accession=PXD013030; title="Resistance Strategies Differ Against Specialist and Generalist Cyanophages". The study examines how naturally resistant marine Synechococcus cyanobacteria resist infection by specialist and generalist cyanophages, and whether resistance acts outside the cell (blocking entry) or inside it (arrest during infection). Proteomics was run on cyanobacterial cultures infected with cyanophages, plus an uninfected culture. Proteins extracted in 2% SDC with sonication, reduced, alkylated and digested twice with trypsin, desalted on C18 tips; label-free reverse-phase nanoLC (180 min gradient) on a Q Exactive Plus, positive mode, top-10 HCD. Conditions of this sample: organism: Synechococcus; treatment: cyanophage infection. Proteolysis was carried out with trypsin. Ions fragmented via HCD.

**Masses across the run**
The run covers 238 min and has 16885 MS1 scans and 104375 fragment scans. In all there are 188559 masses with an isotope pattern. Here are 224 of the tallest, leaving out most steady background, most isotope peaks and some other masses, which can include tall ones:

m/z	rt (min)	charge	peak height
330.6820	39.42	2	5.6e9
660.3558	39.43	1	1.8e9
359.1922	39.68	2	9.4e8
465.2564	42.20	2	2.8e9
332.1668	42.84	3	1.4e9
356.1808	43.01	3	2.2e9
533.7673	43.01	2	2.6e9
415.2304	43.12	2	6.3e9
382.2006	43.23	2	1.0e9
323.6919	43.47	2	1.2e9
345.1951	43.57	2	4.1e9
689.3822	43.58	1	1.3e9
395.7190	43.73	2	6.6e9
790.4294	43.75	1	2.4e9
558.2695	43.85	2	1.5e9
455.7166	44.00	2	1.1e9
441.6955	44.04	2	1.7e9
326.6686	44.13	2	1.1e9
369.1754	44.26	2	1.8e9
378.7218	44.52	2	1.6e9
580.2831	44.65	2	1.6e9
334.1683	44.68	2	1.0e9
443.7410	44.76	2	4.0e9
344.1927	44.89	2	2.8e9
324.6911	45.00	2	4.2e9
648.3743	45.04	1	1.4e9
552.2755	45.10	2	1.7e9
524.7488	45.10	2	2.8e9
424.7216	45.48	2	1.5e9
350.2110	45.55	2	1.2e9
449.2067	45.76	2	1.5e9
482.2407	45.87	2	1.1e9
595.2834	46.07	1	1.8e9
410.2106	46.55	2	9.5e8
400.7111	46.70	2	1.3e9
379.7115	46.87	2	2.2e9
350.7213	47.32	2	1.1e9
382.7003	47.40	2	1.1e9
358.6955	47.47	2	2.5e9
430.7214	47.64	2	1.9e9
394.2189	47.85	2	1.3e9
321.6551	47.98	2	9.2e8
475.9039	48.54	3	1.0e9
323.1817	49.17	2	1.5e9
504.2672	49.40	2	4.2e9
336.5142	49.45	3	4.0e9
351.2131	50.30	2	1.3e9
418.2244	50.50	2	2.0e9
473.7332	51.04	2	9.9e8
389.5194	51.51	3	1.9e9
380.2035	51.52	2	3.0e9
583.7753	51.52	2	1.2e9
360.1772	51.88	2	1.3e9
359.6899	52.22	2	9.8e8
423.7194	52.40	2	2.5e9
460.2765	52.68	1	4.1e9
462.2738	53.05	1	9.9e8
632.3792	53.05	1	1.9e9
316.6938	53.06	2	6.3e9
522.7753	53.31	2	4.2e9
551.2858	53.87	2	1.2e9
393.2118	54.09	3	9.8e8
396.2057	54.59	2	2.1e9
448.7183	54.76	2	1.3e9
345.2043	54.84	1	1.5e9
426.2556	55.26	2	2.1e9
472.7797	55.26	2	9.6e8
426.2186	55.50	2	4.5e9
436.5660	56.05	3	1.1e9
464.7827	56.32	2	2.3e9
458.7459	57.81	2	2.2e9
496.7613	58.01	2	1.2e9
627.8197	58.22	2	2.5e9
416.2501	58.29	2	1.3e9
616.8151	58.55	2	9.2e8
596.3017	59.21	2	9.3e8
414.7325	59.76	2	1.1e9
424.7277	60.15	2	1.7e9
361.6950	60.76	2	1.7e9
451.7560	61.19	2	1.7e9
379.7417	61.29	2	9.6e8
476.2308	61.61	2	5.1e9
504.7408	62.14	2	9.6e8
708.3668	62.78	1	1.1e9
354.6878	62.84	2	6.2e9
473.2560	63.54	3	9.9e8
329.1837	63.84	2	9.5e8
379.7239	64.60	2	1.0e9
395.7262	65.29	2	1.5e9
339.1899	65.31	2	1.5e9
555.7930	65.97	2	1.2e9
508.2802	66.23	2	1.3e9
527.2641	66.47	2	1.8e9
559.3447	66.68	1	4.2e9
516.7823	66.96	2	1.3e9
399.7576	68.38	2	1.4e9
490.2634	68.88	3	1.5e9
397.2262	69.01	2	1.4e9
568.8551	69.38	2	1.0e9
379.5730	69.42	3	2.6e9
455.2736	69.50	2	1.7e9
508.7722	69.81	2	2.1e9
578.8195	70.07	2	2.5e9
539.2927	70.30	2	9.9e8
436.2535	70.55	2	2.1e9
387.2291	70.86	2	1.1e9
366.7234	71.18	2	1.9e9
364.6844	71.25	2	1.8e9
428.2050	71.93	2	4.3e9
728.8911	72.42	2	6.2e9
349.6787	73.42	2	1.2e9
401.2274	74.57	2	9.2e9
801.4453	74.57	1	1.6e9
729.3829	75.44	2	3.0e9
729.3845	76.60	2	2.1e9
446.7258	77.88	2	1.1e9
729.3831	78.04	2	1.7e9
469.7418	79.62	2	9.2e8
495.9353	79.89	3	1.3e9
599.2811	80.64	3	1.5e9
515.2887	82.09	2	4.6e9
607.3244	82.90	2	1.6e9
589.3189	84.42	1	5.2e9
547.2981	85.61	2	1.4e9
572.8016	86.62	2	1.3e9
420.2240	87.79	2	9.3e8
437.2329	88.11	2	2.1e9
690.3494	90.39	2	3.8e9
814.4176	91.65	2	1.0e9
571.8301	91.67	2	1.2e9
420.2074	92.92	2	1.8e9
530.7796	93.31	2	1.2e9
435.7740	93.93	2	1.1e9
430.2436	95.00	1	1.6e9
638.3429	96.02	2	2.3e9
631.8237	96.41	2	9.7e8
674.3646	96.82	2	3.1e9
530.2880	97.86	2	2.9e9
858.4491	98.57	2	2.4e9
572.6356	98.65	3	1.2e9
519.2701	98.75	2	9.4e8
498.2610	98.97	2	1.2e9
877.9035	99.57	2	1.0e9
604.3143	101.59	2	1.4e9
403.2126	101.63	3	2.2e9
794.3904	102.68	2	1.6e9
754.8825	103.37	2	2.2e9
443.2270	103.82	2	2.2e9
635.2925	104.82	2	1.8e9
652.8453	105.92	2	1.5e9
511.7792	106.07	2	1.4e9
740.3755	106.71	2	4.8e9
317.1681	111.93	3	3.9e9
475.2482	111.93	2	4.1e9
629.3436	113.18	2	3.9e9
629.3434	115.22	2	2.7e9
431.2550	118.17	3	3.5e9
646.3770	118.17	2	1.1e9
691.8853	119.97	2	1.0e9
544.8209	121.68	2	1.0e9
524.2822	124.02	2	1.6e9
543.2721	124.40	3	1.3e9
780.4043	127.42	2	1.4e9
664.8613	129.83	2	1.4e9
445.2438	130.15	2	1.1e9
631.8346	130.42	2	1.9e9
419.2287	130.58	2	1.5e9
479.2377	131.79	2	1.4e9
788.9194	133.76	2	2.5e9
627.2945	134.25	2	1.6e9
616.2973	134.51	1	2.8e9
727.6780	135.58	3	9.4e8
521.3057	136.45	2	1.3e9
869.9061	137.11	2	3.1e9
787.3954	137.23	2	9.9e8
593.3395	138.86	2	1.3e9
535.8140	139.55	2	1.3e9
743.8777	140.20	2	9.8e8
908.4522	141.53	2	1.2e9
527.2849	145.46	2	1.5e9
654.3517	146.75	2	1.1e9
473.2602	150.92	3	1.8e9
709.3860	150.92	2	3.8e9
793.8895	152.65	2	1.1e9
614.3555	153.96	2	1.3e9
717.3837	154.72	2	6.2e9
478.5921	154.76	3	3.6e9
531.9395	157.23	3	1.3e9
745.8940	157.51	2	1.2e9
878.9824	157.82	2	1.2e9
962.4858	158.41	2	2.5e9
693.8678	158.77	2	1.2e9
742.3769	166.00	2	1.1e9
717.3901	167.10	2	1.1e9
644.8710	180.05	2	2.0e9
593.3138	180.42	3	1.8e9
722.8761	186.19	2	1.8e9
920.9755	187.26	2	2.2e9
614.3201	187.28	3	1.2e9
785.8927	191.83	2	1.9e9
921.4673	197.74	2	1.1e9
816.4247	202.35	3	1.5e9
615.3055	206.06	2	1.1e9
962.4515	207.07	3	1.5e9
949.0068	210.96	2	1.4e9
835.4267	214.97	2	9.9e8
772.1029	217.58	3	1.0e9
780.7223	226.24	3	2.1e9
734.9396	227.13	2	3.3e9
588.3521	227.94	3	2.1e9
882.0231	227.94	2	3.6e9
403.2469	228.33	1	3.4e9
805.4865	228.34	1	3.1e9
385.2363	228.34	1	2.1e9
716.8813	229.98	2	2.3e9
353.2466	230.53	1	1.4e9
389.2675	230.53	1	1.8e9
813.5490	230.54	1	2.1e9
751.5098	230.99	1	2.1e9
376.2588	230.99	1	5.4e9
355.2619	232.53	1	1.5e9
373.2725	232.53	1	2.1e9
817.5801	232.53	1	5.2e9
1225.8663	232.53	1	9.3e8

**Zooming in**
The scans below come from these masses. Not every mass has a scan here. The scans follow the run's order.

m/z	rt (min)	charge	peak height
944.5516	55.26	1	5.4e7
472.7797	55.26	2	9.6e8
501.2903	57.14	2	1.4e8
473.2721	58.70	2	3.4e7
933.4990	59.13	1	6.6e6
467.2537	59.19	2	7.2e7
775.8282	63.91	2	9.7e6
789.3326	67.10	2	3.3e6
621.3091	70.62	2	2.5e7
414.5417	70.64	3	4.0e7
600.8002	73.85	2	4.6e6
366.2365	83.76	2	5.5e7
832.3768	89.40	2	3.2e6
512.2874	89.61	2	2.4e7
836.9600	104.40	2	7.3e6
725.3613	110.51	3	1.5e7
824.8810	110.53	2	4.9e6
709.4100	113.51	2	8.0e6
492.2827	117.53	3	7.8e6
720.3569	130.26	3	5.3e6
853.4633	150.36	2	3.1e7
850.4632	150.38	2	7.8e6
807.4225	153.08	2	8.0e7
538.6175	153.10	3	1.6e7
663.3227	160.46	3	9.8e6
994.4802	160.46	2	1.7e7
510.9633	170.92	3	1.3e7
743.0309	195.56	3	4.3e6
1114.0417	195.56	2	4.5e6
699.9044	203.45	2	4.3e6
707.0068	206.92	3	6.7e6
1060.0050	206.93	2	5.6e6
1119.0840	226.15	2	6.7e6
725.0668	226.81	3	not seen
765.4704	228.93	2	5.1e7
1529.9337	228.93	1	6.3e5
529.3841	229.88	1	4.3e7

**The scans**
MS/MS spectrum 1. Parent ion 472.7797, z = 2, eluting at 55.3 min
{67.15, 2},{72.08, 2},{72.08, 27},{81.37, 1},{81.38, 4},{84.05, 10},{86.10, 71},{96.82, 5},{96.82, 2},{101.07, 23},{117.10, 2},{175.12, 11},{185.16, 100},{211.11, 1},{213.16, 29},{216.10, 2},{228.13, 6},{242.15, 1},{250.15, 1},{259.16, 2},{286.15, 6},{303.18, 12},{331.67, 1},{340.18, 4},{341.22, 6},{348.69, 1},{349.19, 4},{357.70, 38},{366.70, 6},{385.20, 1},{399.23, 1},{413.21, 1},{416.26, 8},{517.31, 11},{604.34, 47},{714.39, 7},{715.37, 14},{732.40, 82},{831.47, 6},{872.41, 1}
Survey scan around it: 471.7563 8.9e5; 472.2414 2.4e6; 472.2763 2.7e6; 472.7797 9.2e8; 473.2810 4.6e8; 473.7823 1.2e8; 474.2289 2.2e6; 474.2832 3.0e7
Best match: LVQSTLQR [0.99]
Fragment assignments:
* 72.08 = V immonium
* 84.05 = Q-NH3 immonium
* 86.10 = L/I immonium
* 101.07 = Q immonium
* 175.12 = y1
* 185.16 = a2
* 213.16 = b2
* 216.10 = internal QS
* 228.13 = internal VQ
* 242.15 = internal LQ
* 250.15 = y4-H2O 2+
* 259.16 = y4 2+
* 286.15 = y2-NH3
* 303.18 = y2
* 341.22 = b3
* 357.70 = y6-H2O 2+
* 366.70 = y6 2+
* 399.23 = y3-NH3
* 416.26 = y3
* 517.31 = y4
* 604.34 = y5
* 714.39 = y6-H2O
* 715.37 = y6-NH3
* 732.40 = y6
* 831.47 = y7

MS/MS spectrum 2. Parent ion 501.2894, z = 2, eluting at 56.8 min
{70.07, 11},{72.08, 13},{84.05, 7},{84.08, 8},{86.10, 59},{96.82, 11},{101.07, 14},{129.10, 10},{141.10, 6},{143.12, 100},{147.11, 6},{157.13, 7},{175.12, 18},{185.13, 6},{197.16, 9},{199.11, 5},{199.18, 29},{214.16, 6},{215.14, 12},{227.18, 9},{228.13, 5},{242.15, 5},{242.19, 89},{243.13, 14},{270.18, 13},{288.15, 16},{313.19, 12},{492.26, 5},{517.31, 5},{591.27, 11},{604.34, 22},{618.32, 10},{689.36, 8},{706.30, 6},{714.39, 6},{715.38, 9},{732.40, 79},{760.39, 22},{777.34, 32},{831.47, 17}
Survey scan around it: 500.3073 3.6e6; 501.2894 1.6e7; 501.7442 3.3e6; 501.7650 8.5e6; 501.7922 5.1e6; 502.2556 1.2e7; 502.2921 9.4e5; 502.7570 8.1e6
Relative to scan 1, the neutral mass is about 57.02 Da heavier. The peaks in common include that scan's y1, y4, y5, y6 and y7. Shifted by that mass: scan 1's b2 to 270.18.
Best match: (+57.02)-LVQSTLQR [0.75]
Fragment assignments:
* 72.08 = V immonium
* 84.05 = Q-NH3 immonium
* 86.10 = L/I immonium
* 101.07 = Q immonium
* 143.12 = a1
* 175.12 = y1
* 214.16 = internal LQ-CO
* 215.14 = internal TL
* 228.13 = internal VQ
* 242.15 = internal LQ
* 242.19 = a2
* 270.18 = b2
* 517.31 = y4
* 604.34 = y5
* 714.39 = y6-H2O
* 715.38 = y6-NH3
* 732.40 = y6
* 831.47 = y7

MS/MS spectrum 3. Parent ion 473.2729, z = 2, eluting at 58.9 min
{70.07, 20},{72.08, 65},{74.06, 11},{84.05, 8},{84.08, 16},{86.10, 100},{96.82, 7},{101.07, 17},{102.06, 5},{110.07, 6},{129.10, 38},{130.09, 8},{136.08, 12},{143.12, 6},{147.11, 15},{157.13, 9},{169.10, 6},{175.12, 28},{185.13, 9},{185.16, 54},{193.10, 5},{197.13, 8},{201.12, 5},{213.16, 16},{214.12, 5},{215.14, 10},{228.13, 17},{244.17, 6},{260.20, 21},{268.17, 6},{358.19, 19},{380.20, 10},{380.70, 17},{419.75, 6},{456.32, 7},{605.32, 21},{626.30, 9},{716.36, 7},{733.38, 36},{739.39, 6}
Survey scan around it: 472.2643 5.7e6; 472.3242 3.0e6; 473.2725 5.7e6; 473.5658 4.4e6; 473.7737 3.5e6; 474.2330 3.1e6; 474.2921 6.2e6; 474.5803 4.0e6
Best match: LVQSTLQ(+0.98)R [0.40]
Fragment assignments:
* 72.08 = V immonium
* 74.06 = T immonium
* 84.05 = Q-NH3 immonium
* 86.10 = L/I immonium
* 101.07 = Q immonium
* 175.12 = y1
* 185.16 = a2
* 197.13 = internal TL-H2O
* 213.16 = b2
* 215.14 = internal TL
* 228.13 = internal VQ
* 358.19 = y6-H2O 2+
* 605.32 = y5
* 716.36 = y6-NH3
* 733.38 = y6

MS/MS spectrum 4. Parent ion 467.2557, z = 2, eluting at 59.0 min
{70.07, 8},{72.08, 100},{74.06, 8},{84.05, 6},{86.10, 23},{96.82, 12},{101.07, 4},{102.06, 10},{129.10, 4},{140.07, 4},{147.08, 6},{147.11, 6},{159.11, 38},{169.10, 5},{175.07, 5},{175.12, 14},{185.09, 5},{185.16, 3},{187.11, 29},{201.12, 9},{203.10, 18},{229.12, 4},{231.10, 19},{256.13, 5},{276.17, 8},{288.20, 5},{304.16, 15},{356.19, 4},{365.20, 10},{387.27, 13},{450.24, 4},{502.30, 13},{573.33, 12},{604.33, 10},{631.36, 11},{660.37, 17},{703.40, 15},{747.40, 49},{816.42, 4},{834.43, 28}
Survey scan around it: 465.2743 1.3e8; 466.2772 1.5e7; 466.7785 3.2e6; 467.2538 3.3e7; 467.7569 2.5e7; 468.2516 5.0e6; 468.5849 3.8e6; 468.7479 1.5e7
Best match: VSSSADVLR [0.99]
Fragment assignments:
* 72.08 = V immonium
* 86.10 = L/I immonium
* 147.08 = internal SS-CO
* 159.11 = a2
* 169.10 = b2-H2O
* 175.07 = internal SS
* 175.12 = y1
* 187.11 = b2
* 256.13 = b3-H2O
* 288.20 = y2
* 365.20 = y7-H2O 2+
* 387.27 = y3
* 502.30 = y4
* 573.33 = y5
* 660.37 = y6
* 747.40 = y7
* 816.42 = y8-H2O
* 834.43 = y8

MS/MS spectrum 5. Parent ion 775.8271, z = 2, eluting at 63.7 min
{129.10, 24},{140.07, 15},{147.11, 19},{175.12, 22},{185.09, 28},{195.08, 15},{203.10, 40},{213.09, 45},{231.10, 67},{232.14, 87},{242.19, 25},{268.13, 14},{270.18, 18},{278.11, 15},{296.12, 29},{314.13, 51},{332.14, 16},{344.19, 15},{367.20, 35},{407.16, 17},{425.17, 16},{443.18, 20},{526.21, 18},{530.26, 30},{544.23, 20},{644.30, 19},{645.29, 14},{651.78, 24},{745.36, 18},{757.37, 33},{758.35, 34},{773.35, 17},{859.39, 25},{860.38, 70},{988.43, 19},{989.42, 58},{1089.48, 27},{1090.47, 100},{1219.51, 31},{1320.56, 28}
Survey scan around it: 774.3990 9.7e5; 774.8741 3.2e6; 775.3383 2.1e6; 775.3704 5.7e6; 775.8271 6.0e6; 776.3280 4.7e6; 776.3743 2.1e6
Best match: ETTETESQ(+0.98)NYGYK [0.65]; ETTETESQN(+0.98)YGYK [0.35]
Fragment assignments under the best match:
* 129.10 = y1-H2O
* 147.11 = y1
* 203.10 = a2
* 213.09 = b2-H2O
* 231.10 = b2
* 278.11 = internal NY
* 314.13 = b3-H2O
* 332.14 = b3
* 367.20 = y3
* 407.16 = internal Q(+0.98)NY
* 443.18 = b4-H2O
* 530.26 = y4
* 544.23 = b5-H2O
* 644.30 = y5
* 651.78 = y11-H2O 2+
* 773.35 = y6
* 860.38 = y7
* 989.42 = y8
* 1090.47 = y9
* 1219.51 = y10
* 1320.56 = y11

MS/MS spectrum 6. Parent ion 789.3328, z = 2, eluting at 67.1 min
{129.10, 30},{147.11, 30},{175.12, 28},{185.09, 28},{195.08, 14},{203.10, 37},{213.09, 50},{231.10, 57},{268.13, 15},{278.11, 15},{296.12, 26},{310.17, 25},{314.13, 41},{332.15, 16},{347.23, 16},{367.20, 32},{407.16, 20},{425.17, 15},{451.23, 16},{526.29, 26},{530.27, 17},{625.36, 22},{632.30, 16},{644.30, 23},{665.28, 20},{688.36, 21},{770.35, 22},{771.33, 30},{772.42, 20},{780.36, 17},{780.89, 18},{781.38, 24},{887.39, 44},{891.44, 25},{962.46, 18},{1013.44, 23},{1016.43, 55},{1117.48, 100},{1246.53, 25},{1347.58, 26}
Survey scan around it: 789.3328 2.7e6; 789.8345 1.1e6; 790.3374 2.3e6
Best match: ETTETES(+27.99)QNYGYK [0.90]
Fragment assignments:
* 129.10 = y1-H2O
* 147.11 = y1
* 203.10 = a2
* 213.09 = b2-H2O
* 231.10 = b2
* 278.11 = internal NY
* 310.17 = y2
* 314.13 = b3-H2O
* 332.15 = b3
* 367.20 = y3
* 530.27 = y4
* 644.30 = y5
* 665.28 = y11-H2O 2+
* 887.39 = y7
* 1016.43 = y8
* 1117.48 = y9
* 1246.53 = y10
* 1347.58 = y11

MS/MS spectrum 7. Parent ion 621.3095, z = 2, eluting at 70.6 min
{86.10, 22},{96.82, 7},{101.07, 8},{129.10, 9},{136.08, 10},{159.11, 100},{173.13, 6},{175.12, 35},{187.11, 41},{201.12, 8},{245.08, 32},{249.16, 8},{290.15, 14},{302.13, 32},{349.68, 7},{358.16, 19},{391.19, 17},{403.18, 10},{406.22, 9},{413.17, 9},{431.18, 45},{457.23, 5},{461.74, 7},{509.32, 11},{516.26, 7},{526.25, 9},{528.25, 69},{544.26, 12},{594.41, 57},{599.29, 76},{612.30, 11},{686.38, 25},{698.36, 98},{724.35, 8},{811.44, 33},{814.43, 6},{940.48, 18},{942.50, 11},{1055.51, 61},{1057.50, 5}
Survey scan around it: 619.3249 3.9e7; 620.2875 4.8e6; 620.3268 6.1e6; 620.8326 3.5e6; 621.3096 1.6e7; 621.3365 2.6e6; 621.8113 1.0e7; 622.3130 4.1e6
Best match: SVDEIVAHTDR [0.99]
Fragment assignments:
* 86.10 = L/I immonium
* 159.11 = a2
* 175.12 = y1
* 187.11 = b2
* 245.08 = internal DE
* 290.15 = y2
* 302.13 = b3
* 349.68 = y6 2+
* 358.16 = internal DEI
* 391.19 = y3
* 403.18 = a4
* 406.22 = y7 2+
* 413.17 = b4-H2O
* 431.18 = b4
* 457.23 = internal VDEI
* 461.74 = y8-H2O 2+
* 526.25 = b5-H2O
* 528.25 = y4
* 544.26 = b5
* 599.29 = y5
* 612.30 = prec-H2O 2+
* 698.36 = y6
* 811.44 = y7
* 940.48 = y8
* 1055.51 = y9

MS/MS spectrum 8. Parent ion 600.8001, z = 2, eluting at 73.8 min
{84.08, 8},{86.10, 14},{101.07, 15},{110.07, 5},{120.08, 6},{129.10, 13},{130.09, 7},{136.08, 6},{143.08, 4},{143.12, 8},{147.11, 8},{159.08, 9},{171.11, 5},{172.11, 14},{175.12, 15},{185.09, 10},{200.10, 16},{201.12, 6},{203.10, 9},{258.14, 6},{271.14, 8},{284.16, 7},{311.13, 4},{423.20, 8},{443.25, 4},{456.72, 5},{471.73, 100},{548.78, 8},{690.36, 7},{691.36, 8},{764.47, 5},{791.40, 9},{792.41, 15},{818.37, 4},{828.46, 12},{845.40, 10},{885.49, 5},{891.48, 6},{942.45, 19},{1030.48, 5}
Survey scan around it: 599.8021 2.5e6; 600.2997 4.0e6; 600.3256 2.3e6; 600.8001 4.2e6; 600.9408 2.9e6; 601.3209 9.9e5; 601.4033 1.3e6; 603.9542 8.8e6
Best match: TGVPPSEELDR selected as M+1 [0.70]
Fragment assignments:
* 86.10 = L/I immonium
* 159.08 = b2
* 175.12 = y1
* 185.09 = internal PS
* 258.14 = b3
* 423.20 = y7 2+
* 471.73 = y8 2+
* 845.40 = y7
* 942.45 = y8

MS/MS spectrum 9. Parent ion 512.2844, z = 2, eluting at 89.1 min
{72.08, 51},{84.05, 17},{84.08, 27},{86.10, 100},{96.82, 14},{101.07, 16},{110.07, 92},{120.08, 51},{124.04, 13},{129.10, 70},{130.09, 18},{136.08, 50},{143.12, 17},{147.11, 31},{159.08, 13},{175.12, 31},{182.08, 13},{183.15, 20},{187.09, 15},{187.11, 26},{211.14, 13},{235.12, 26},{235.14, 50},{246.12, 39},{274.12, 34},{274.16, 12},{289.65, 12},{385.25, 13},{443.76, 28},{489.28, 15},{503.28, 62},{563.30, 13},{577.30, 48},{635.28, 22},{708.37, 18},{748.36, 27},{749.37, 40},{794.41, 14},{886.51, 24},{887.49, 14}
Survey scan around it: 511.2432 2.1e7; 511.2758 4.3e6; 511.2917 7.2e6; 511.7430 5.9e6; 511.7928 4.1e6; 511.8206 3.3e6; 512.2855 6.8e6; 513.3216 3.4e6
Best match: HPLVEGMLK [0.99]
Fragment assignments:
* 72.08 = V immonium
* 84.05 = E-H2O immonium
* 84.08 = K-NH3 immonium
* 86.10 = L/I immonium
* 110.07 = H immonium
* 129.10 = y1-H2O
* 130.09 = y1-NH3
* 147.11 = y1
* 235.12 = b2
* 443.76 = y8 2+
* 503.28 = prec-H2O 2+
* 577.30 = y5
* 886.51 = y8

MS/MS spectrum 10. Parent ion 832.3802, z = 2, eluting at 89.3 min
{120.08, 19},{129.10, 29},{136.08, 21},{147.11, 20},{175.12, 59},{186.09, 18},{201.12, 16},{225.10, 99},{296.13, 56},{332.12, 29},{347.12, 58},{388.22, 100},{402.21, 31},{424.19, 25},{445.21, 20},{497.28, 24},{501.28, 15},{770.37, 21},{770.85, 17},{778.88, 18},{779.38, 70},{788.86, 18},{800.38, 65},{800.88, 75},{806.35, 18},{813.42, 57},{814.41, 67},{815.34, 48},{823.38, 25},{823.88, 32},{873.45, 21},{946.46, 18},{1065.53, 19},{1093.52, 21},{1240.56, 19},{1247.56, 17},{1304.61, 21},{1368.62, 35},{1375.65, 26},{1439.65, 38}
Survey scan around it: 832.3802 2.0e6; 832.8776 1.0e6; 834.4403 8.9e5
Best match: SHAGAM(+15.99)FDVENTVNR [0.99]
Fragment assignments:
* 120.08 = F immonium
* 175.12 = y1
* 201.12 = internal TV
* 225.10 = b2
* 296.13 = b3
* 424.19 = b5
* 788.86 = y14 2+
* 800.38 = prec-CH4SO 2+
* 800.88 = prec-CH4SO 2+ 13C
* 813.42 = y7-H2O
* 946.46 = y8
* 1093.52 = y9
* 1240.56 = y10
* 1368.62 = y12
* 1375.65 = y13-CH4SO
* 1439.65 = y13

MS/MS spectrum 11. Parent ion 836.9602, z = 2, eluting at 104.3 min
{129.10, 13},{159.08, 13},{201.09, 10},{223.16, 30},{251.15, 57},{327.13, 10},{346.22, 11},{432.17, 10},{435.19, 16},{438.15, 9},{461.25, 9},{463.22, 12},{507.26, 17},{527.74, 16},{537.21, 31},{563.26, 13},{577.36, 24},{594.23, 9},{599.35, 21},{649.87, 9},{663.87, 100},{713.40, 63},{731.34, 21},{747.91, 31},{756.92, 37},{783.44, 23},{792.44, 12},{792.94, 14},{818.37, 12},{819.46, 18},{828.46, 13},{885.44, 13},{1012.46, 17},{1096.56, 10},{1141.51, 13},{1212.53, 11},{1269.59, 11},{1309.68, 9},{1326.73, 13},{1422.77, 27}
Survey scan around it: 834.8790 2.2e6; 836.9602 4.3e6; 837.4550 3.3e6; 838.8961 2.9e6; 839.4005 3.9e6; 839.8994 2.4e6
Best match: HLLGRPPINQAEVSAA [0.99]
Fragment assignments:
* 159.08 = internal SA
* 201.09 = internal AE
* 223.16 = a2
* 251.15 = b2
* 346.22 = b3-H2O
* 577.36 = b5
* 599.35 = b11 2+
* 663.87 = b12 2+
* 713.40 = b13 2+
* 747.91 = b14-H2O 2+
* 756.92 = b14 2+
* 783.44 = b15-H2O 2+
* 792.44 = b15 2+
* 792.94 = b15 2+ 13C
* 885.44 = y9-NH3
* 1096.56 = y11
* 1309.68 = y13
* 1326.73 = b12
* 1422.77 = y14

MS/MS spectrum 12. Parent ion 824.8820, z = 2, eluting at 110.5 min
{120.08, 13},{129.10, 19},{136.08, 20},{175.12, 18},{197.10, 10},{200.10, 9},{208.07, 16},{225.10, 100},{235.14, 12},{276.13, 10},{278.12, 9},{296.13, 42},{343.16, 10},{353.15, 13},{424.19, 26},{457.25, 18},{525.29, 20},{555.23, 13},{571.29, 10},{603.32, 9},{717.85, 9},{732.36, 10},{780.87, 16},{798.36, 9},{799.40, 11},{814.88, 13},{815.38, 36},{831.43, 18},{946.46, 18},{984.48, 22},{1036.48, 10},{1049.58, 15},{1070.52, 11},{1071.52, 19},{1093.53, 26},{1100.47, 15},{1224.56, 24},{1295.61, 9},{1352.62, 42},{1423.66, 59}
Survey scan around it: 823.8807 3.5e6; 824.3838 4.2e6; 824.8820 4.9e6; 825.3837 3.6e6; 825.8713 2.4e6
Best match: SHAGAMFDVENTVNR selected as M+1 [0.99]
Fragment assignments:
* 120.08 = F immonium
* 175.12 = y1
* 197.10 = a2
* 200.10 = internal AGA
* 225.10 = b2
* 278.12 = b3-H2O
* 296.13 = b3
* 343.16 = internal VEN
* 353.15 = b4
* 424.19 = b5
* 555.23 = b6
* 603.32 = y5
* 732.36 = y6
* 780.87 = y14 2+
* 815.38 = prec-H2O 2+
* 831.43 = y7
* 946.46 = y8
* 1093.53 = y9
* 1224.56 = y10
* 1295.61 = y11
* 1352.62 = y12
* 1423.66 = y13

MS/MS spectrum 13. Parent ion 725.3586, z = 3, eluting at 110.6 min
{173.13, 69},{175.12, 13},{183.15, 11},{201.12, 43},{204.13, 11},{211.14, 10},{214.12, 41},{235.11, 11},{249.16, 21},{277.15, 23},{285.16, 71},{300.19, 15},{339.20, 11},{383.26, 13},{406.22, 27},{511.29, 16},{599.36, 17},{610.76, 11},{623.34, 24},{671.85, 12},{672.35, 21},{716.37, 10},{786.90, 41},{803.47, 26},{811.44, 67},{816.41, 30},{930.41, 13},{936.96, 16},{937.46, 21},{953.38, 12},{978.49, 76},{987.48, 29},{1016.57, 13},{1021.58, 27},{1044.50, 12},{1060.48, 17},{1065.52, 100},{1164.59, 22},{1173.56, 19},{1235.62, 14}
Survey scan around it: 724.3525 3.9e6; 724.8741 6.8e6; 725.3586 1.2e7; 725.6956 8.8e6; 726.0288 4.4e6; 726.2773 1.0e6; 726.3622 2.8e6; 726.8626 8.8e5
Best match: no confident match

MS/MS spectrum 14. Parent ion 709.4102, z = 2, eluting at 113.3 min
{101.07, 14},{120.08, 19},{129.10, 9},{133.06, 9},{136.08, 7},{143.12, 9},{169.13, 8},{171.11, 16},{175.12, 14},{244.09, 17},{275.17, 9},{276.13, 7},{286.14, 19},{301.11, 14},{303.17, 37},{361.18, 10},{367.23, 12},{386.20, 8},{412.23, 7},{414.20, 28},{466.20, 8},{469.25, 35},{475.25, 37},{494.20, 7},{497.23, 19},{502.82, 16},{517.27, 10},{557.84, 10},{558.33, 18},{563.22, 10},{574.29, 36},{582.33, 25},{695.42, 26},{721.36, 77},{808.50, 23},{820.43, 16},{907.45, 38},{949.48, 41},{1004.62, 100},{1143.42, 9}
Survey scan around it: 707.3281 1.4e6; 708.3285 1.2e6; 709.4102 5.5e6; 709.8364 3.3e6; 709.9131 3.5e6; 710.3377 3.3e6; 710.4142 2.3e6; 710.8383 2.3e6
Best match: LGDQPVLLIGHQK [0.99]
Fragment assignments:
* 101.07 = Q immonium
* 129.10 = y1-H2O
* 143.12 = a2
* 171.11 = b2
* 275.17 = y2
* 286.14 = b3
* 301.11 = internal GDQ
* 386.20 = a4
* 412.23 = y3
* 414.20 = b4
* 469.25 = y4
* 502.82 = y9 2+
* 558.33 = y10-NH3 2+
* 582.33 = y5
* 695.42 = y6
* 808.50 = y7
* 1004.62 = y9

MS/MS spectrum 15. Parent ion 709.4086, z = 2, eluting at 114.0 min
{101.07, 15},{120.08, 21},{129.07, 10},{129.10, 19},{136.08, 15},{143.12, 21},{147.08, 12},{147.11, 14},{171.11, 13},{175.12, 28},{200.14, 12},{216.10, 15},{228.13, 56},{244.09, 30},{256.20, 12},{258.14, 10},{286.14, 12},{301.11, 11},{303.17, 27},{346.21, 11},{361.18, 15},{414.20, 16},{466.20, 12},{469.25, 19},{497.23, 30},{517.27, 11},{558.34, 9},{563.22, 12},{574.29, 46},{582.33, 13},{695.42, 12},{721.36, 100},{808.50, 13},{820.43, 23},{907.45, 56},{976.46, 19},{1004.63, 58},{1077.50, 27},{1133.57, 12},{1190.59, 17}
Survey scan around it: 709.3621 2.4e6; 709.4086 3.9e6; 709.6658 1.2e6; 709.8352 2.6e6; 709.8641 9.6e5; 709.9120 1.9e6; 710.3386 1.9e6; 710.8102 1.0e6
Same precursor as scan 14. The peaks in common include scan 14's b2, b3, b4, y4, y5, y6, y7 and y9.
Best match: LGDQPVLLIGHQK [0.99]
Fragment assignments:
* 101.07 = Q immonium
* 129.10 = y1-H2O
* 143.12 = a2
* 147.11 = y1
* 171.11 = b2
* 258.14 = a3
* 286.14 = b3
* 301.11 = internal GDQ
* 414.20 = b4
* 469.25 = y4
* 582.33 = y5
* 695.42 = y6
* 808.50 = y7
* 1004.63 = y9

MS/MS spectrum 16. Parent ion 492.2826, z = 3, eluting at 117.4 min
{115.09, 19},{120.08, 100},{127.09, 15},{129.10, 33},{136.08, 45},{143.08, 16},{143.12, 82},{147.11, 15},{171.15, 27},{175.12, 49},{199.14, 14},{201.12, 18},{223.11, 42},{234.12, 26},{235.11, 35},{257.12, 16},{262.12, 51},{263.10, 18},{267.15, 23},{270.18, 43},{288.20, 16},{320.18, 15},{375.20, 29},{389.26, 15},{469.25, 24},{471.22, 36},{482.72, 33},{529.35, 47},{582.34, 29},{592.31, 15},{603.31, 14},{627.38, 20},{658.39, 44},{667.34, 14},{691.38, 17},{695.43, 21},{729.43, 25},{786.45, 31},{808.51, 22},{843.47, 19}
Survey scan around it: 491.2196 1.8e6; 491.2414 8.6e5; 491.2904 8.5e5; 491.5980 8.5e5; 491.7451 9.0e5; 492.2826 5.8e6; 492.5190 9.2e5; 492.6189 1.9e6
Relative to scan 14, this peptide measures about 57.02 Da heavier. The peaks in common include that scan's y4, y5, y6 and y7. Moved by the same mass: scan 14's b4 to 471.22.
Best match: (+57.02)-LGDQPVLLIGHQK [0.70]
Fragment assignments:
* 129.10 = y1-H2O
* 143.12 = a1
* 147.11 = y1
* 469.25 = y4
* 471.22 = b4
* 582.34 = y5
* 667.34 = b6
* 695.43 = y6
* 808.51 = y7

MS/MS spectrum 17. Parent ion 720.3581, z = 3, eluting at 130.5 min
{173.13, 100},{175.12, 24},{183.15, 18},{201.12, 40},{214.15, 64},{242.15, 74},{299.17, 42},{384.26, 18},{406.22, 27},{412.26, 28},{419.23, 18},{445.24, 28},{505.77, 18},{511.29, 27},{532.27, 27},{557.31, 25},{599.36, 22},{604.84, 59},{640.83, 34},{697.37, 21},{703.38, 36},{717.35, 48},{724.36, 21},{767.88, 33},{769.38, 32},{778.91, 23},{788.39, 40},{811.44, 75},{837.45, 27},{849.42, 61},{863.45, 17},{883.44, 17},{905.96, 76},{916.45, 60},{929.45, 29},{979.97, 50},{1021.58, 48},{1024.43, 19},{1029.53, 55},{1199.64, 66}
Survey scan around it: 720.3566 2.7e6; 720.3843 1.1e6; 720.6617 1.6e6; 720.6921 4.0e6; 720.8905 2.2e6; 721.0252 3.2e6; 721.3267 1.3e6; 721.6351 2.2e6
Best match: SLTGDQ(+0.98)YLGSDPLPDGRPAAK [0.85]
Fragment assignments:
* 173.13 = a2
* 201.12 = b2
* 406.22 = y8 2+
* 511.29 = y10 2+
* 599.36 = y6
* 640.83 = y13 2+
* 697.37 = y14 2+
* 778.91 = y15 2+
* 811.44 = y8
* 929.45 = y18 2+
* 979.97 = y19 2+
* 1021.58 = y10

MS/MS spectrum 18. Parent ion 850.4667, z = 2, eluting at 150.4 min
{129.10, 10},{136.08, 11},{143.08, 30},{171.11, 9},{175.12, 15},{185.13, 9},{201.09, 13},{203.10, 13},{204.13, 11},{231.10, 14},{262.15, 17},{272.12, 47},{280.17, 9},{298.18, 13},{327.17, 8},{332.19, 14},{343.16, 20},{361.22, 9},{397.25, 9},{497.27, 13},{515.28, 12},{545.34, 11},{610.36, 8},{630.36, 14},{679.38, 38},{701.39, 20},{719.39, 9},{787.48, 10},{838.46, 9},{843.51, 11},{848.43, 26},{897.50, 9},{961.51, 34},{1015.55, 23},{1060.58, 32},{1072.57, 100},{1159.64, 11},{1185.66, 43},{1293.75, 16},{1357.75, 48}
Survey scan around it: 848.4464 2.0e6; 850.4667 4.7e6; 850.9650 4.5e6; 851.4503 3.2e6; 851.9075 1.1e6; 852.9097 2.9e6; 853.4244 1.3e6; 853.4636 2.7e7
Best match: VASGSLLGGDAQVALVSR [0.99]
Fragment assignments:
* 171.11 = b2
* 175.12 = y1
* 262.15 = y2
* 343.16 = internal LGGD
* 361.22 = y3
* 497.27 = b6-H2O
* 515.28 = b6
* 545.34 = y5
* 610.36 = b7-H2O
* 843.51 = y8
* 1015.55 = y10
* 1072.57 = y11
* 1185.66 = y12

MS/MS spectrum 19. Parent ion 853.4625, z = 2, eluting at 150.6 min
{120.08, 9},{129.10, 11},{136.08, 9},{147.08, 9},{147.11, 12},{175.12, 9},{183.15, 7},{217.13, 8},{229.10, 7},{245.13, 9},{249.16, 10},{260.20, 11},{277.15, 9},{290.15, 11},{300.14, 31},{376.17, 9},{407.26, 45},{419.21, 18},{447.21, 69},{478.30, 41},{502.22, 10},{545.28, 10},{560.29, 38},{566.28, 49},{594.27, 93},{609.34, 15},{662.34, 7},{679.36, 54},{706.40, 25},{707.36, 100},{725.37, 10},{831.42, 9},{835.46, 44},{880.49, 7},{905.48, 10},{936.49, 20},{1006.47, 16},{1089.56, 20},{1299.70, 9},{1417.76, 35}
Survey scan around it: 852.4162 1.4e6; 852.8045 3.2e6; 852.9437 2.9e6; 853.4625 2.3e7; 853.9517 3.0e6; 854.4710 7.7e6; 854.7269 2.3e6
Best match: unidentified

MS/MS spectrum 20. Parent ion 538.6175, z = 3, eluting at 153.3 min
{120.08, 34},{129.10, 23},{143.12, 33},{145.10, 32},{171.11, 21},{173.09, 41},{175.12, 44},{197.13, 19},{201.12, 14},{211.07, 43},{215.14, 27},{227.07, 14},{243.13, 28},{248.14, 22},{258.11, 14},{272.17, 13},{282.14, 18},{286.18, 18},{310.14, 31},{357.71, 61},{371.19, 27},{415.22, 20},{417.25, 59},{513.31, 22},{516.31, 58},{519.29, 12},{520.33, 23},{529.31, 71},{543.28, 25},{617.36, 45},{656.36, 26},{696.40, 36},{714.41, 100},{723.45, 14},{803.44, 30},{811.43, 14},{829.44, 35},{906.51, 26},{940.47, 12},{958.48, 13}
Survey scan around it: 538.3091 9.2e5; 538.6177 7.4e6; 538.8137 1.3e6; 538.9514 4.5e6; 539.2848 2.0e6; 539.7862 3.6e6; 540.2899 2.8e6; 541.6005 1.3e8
Best match: TALEQLEDPTVLER [0.99]
Fragment assignments:
* 145.10 = a2
* 173.09 = b2
* 175.12 = y1
* 201.12 = internal TV
* 215.14 = internal LE-CO
* 243.13 = internal LE
* 258.11 = internal EQ
* 286.18 = b3
* 357.71 = y6 2+
* 371.19 = internal LEQ
* 415.22 = b4
* 417.25 = y3
* 516.31 = y4
* 543.28 = b5
* 617.36 = y5
* 656.36 = b6
* 696.40 = y6-H2O
* 714.41 = y6
* 811.43 = y7-H2O
* 829.44 = y7
* 940.47 = y8-H2O
* 958.48 = y8

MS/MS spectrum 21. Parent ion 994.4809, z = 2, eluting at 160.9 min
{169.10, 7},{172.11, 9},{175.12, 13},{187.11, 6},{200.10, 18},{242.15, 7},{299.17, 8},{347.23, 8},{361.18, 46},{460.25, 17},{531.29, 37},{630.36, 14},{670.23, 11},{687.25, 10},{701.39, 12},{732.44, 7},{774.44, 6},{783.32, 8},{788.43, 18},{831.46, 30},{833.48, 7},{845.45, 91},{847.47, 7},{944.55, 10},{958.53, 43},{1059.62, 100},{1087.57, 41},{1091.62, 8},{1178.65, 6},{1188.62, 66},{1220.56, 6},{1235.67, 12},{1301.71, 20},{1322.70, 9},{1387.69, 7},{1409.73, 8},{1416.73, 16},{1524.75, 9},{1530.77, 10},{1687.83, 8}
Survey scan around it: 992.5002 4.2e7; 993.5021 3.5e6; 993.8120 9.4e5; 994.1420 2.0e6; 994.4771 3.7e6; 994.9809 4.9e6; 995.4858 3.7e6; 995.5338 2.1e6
Best match: VDENNDLTELGSAVAVGER [0.99]
Fragment assignments:
* 175.12 = y1
* 187.11 = a2
* 242.15 = internal AVA
* 361.18 = y3
* 460.25 = y4
* 531.29 = y5
* 630.36 = y6
* 670.23 = b6-NH3
* 687.25 = b6
* 701.39 = y7
* 783.32 = b7-NH3
* 788.43 = y8
* 845.45 = y9
* 958.53 = y10
* 1087.57 = y11
* 1188.62 = y12
* 1301.71 = y13
* 1416.73 = y14
* 1530.77 = y15

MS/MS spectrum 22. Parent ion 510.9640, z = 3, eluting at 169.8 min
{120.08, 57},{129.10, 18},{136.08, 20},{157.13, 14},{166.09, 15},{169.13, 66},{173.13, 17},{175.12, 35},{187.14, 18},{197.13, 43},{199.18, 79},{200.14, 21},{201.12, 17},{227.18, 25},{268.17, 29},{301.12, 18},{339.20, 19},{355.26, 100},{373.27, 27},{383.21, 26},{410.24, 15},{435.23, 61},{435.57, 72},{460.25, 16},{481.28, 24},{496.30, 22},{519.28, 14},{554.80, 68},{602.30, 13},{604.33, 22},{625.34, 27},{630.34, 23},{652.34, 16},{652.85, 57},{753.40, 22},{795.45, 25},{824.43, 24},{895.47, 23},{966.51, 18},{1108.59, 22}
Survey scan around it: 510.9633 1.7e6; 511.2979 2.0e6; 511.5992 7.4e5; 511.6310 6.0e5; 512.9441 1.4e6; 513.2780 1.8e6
Best match: LLPVAAAAAQELAHR [0.99]
Fragment assignments:
* 175.12 = y1
* 199.18 = a2
* 227.18 = b2
* 268.17 = internal PVA
* 339.20 = internal PVAA
* 383.21 = y3
* 410.24 = internal PVAAA
* 481.28 = internal PVAAAA
* 496.30 = y4
* 519.28 = y10 2+
* 554.80 = y11 2+
* 604.33 = y12 2+
* 625.34 = y5
* 652.85 = y13 2+
* 753.40 = y6
* 824.43 = y7
* 895.47 = y8
* 966.51 = y9
* 1108.59 = y11

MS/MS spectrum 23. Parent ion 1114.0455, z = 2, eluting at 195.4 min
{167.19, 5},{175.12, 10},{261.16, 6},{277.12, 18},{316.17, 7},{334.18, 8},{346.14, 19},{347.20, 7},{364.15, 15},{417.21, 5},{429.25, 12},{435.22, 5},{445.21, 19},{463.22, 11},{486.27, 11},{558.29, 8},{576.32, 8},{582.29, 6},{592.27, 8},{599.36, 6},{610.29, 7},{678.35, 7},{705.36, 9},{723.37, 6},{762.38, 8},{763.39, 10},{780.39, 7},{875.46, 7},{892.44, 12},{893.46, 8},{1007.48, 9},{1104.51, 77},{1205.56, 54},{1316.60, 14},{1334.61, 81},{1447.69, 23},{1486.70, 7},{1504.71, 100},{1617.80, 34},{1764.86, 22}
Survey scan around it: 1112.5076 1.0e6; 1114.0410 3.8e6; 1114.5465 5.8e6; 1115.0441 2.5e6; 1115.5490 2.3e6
Best match: FESVFLGIETPDESSLETAR [0.99]
Fragment assignments:
* 175.12 = y1
* 261.16 = internal FL
* 277.12 = b2
* 316.17 = internal SVF-H2O
* 334.18 = internal SVF
* 346.14 = b3-H2O
* 347.20 = y3
* 364.15 = b3
* 435.22 = a4
* 445.21 = b4-H2O
* 463.22 = b4
* 582.29 = a5
* 592.27 = b5-H2O
* 610.29 = b5
* 705.36 = b6-H2O
* 723.37 = b6
* 762.38 = b7-H2O
* 763.39 = y7
* 780.39 = b7
* 875.46 = b8-H2O
* 892.44 = y8
* 1104.51 = y10
* 1205.56 = y11
* 1316.60 = y12-H2O
* 1334.61 = y12
* 1447.69 = y13
* 1486.70 = y14-H2O
* 1504.71 = y14
* 1617.80 = y15
* 1764.86 = y16

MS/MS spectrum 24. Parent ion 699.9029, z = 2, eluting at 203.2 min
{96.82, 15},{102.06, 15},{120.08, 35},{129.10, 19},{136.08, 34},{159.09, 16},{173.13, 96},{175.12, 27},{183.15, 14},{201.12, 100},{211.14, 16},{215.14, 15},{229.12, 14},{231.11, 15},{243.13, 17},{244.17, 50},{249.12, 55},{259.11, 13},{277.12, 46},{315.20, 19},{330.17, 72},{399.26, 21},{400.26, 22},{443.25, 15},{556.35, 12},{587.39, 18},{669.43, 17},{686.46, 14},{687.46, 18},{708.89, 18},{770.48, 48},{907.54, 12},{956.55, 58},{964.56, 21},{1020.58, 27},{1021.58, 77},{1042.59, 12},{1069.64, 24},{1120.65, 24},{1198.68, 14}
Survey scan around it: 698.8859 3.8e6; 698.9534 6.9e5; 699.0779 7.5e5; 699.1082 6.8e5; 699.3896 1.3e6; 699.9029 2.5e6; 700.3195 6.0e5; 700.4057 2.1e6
Best match: SLELWTLQLAPK [0.99]
Fragment assignments:
* 102.06 = E immonium
* 129.10 = y1-H2O
* 159.09 = W immonium
* 173.13 = a2
* 201.12 = b2
* 215.14 = internal TL
* 243.13 = internal LE
* 244.17 = y2
* 315.20 = y3
* 330.17 = b3
* 443.25 = b4
* 556.35 = y5
* 669.43 = y6
* 770.48 = y7
* 956.55 = y8
* 1069.64 = y9
* 1198.68 = y10

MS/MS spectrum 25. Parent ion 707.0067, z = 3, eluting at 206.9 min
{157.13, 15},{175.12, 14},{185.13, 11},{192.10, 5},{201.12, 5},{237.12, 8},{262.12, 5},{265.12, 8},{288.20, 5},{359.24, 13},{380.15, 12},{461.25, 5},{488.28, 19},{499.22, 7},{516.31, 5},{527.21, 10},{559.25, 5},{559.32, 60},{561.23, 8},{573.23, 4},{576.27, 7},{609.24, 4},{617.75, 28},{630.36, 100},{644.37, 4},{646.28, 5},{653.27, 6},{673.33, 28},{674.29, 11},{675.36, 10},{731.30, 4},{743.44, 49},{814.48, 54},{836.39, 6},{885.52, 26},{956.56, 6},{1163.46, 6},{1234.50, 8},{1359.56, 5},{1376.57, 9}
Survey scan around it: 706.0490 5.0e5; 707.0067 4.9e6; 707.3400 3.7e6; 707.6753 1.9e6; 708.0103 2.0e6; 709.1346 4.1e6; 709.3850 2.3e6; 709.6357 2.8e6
Best match: YTDFFGSSGSNAAAIAAEALR [0.99]
Fragment assignments:
* 157.13 = internal AI-CO
* 175.12 = y1
* 185.13 = internal AI
* 237.12 = a2
* 265.12 = b2
* 288.20 = y2
* 359.24 = y3
* 380.15 = b3
* 488.28 = y4
* 499.22 = a4
* 527.21 = b4
* 559.32 = y5
* 630.36 = y6
* 731.30 = b6
* 743.44 = y7
* 814.48 = y8
* 885.52 = y9
* 956.56 = y10
* 1163.46 = b11
* 1234.50 = b12
* 1359.56 = b14-NH3
* 1376.57 = b14

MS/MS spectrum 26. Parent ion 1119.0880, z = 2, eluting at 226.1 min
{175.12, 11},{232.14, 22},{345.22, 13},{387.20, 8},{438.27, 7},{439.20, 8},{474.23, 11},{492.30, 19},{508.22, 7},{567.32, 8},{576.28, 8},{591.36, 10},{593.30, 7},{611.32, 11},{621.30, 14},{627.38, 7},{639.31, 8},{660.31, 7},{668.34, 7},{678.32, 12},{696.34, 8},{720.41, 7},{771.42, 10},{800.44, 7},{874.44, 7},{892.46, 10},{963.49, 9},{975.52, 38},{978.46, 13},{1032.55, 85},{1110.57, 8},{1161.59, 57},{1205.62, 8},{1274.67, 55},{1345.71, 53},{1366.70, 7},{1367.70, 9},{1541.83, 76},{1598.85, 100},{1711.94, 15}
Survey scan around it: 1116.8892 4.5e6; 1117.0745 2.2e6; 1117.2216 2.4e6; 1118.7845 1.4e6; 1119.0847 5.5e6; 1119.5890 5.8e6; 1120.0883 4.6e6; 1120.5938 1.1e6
Best match: FGFSSLGPVALEGPGTEVFLGR [0.99]
Fragment assignments:
* 175.12 = y1
* 232.14 = y2
* 345.22 = y3
* 439.20 = b4
* 492.30 = y4
* 508.22 = b5-H2O
* 567.32 = internal PVALEG
* 591.36 = y5
* 611.32 = a6
* 621.30 = b6-H2O
* 639.31 = b6
* 668.34 = a7
* 678.32 = b7-H2O
* 696.34 = b7
* 720.41 = y6
* 771.42 = y15 2+
* 874.44 = b9-H2O
* 892.46 = b9
* 963.49 = b10
* 975.52 = y9
* 1032.55 = y10
* 1110.57 = prec-NH3 2+
* 1161.59 = y11
* 1205.62 = b12
* 1274.67 = y12
* 1345.71 = y13
* 1541.83 = y15
* 1598.85 = y16
* 1711.94 = y17

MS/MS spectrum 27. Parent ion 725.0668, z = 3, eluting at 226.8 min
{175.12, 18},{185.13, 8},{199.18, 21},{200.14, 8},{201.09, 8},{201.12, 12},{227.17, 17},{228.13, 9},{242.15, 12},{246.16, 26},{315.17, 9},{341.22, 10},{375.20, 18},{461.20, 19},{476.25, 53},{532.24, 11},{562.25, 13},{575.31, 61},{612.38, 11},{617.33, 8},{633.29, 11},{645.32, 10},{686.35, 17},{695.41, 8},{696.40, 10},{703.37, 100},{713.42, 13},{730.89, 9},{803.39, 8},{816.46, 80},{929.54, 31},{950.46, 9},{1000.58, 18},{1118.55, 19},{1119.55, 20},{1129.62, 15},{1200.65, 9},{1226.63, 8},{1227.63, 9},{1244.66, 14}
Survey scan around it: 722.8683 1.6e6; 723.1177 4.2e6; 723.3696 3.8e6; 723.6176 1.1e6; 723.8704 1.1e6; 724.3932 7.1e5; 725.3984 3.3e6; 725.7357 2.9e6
Best match: LLNSLATPYAEALLQVTEAR [0.99]
Fragment assignments:
* 175.12 = y1
* 185.13 = internal LA
* 199.18 = a2
* 200.14 = internal LN-CO
* 201.09 = internal AE
* 201.12 = internal SL
* 227.17 = b2
* 228.13 = internal LN
* 242.15 = internal LQ
* 246.16 = y2
* 315.17 = internal LNS
* 341.22 = b3
* 375.20 = y3
* 461.20 = internal PYAE
* 476.25 = y4
* 532.24 = internal PYAEA
* 575.31 = y5
* 612.38 = b6
* 645.32 = internal PYAEAL
* 686.35 = y6-NH3
* 695.41 = b7-H2O
* 703.37 = y6
* 713.42 = b7
* 730.89 = y13 2+
* 816.46 = y7
* 929.54 = y8
* 1000.58 = y9
* 1129.62 = y10
* 1200.65 = y11
* 1226.63 = b12-H2O
* 1227.63 = b12-NH3
* 1244.66 = b12

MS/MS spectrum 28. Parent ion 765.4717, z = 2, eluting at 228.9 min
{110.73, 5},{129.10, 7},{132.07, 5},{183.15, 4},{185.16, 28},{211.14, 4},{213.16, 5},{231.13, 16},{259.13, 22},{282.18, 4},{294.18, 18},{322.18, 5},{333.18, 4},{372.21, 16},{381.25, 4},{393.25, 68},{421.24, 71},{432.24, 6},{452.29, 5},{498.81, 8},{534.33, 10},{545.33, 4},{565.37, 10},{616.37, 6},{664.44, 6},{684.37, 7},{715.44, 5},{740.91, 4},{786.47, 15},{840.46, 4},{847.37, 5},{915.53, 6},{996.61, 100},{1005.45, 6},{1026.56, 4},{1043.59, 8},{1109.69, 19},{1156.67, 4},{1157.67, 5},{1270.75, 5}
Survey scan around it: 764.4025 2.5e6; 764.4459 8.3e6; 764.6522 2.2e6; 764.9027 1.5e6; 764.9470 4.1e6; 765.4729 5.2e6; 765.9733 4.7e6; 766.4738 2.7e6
Best match: (-17.03)-QPLVLPIAVALVGEK [0.99]
Fragment assignments:
* 129.10 = y1-H2O
* 183.15 = internal PL-CO
* 185.16 = internal LV-CO
* 211.14 = internal PL
* 213.16 = internal LV
* 259.13 = y2-NH3
* 282.18 = internal PIA
* 294.18 = a3
* 322.18 = b3
* 333.18 = y3
* 381.25 = internal PIAV
* 393.25 = a4
* 421.24 = b4
* 432.24 = y4
* 452.29 = internal PIAVA
* 498.81 = y10 2+
* 534.33 = b5
* 545.33 = y5
* 565.37 = internal PIAVAL
* 616.37 = y6
* 715.44 = y7
* 786.47 = y8
* 996.61 = y10
* 1109.69 = y11

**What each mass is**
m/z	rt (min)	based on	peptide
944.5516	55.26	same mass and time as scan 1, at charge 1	LVQSTLQR
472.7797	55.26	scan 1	LVQSTLQR
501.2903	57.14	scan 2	(+57.02)-LVQSTLQR (uncertain)
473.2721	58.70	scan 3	LVQSTLQ(+0.98)R (only a guess)
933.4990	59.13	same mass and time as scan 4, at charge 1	VSSSADVLR
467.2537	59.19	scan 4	VSSSADVLR
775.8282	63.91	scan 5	ETTETESQ(+0.98)NYGYK (site uncertain)
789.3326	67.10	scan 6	ETTETES(+27.99)QNYGYK
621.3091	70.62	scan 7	SVDEIVAHTDR
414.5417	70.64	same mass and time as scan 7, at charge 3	SVDEIVAHTDR
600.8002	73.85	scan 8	TGVPPSEELDR selected as M+1 (uncertain)
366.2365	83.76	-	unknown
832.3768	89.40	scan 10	SHAGAM(+15.99)FDVENTVNR
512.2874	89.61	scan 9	HPLVEGMLK
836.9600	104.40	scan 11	HLLGRPPINQAEVSAA
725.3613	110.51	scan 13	unknown
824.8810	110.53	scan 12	SHAGAMFDVENTVNR selected as M+1
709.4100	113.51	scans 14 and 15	LGDQPVLLIGHQK
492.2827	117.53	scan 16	(+57.02)-LGDQPVLLIGHQK (uncertain)
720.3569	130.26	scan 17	SLTGDQ(+0.98)YLGSDPLPDGRPAAK
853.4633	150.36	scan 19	unknown
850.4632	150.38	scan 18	VASGSLLGGDAQVALVSR
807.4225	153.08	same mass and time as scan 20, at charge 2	TALEQLEDPTVLER
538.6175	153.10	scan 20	TALEQLEDPTVLER
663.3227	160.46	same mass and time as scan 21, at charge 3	VDENNDLTELGSAVAVGER
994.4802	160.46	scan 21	VDENNDLTELGSAVAVGER
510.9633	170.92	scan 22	LLPVAAAAAQELAHR
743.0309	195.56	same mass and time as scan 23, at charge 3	FESVFLGIETPDESSLETAR
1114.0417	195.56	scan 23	FESVFLGIETPDESSLETAR
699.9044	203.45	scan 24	SLELWTLQLAPK
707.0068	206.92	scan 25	YTDFFGSSGSNAAAIAAEALR
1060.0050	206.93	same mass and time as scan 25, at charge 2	YTDFFGSSGSNAAAIAAEALR
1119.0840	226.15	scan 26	FGFSSLGPVALEGPGTEVFLGR
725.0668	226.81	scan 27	LLNSLATPYAEALLQVTEAR
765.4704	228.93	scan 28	(-17.03)-QPLVLPIAVALVGEK
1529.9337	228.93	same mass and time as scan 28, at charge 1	(-17.03)-QPLVLPIAVALVGEK
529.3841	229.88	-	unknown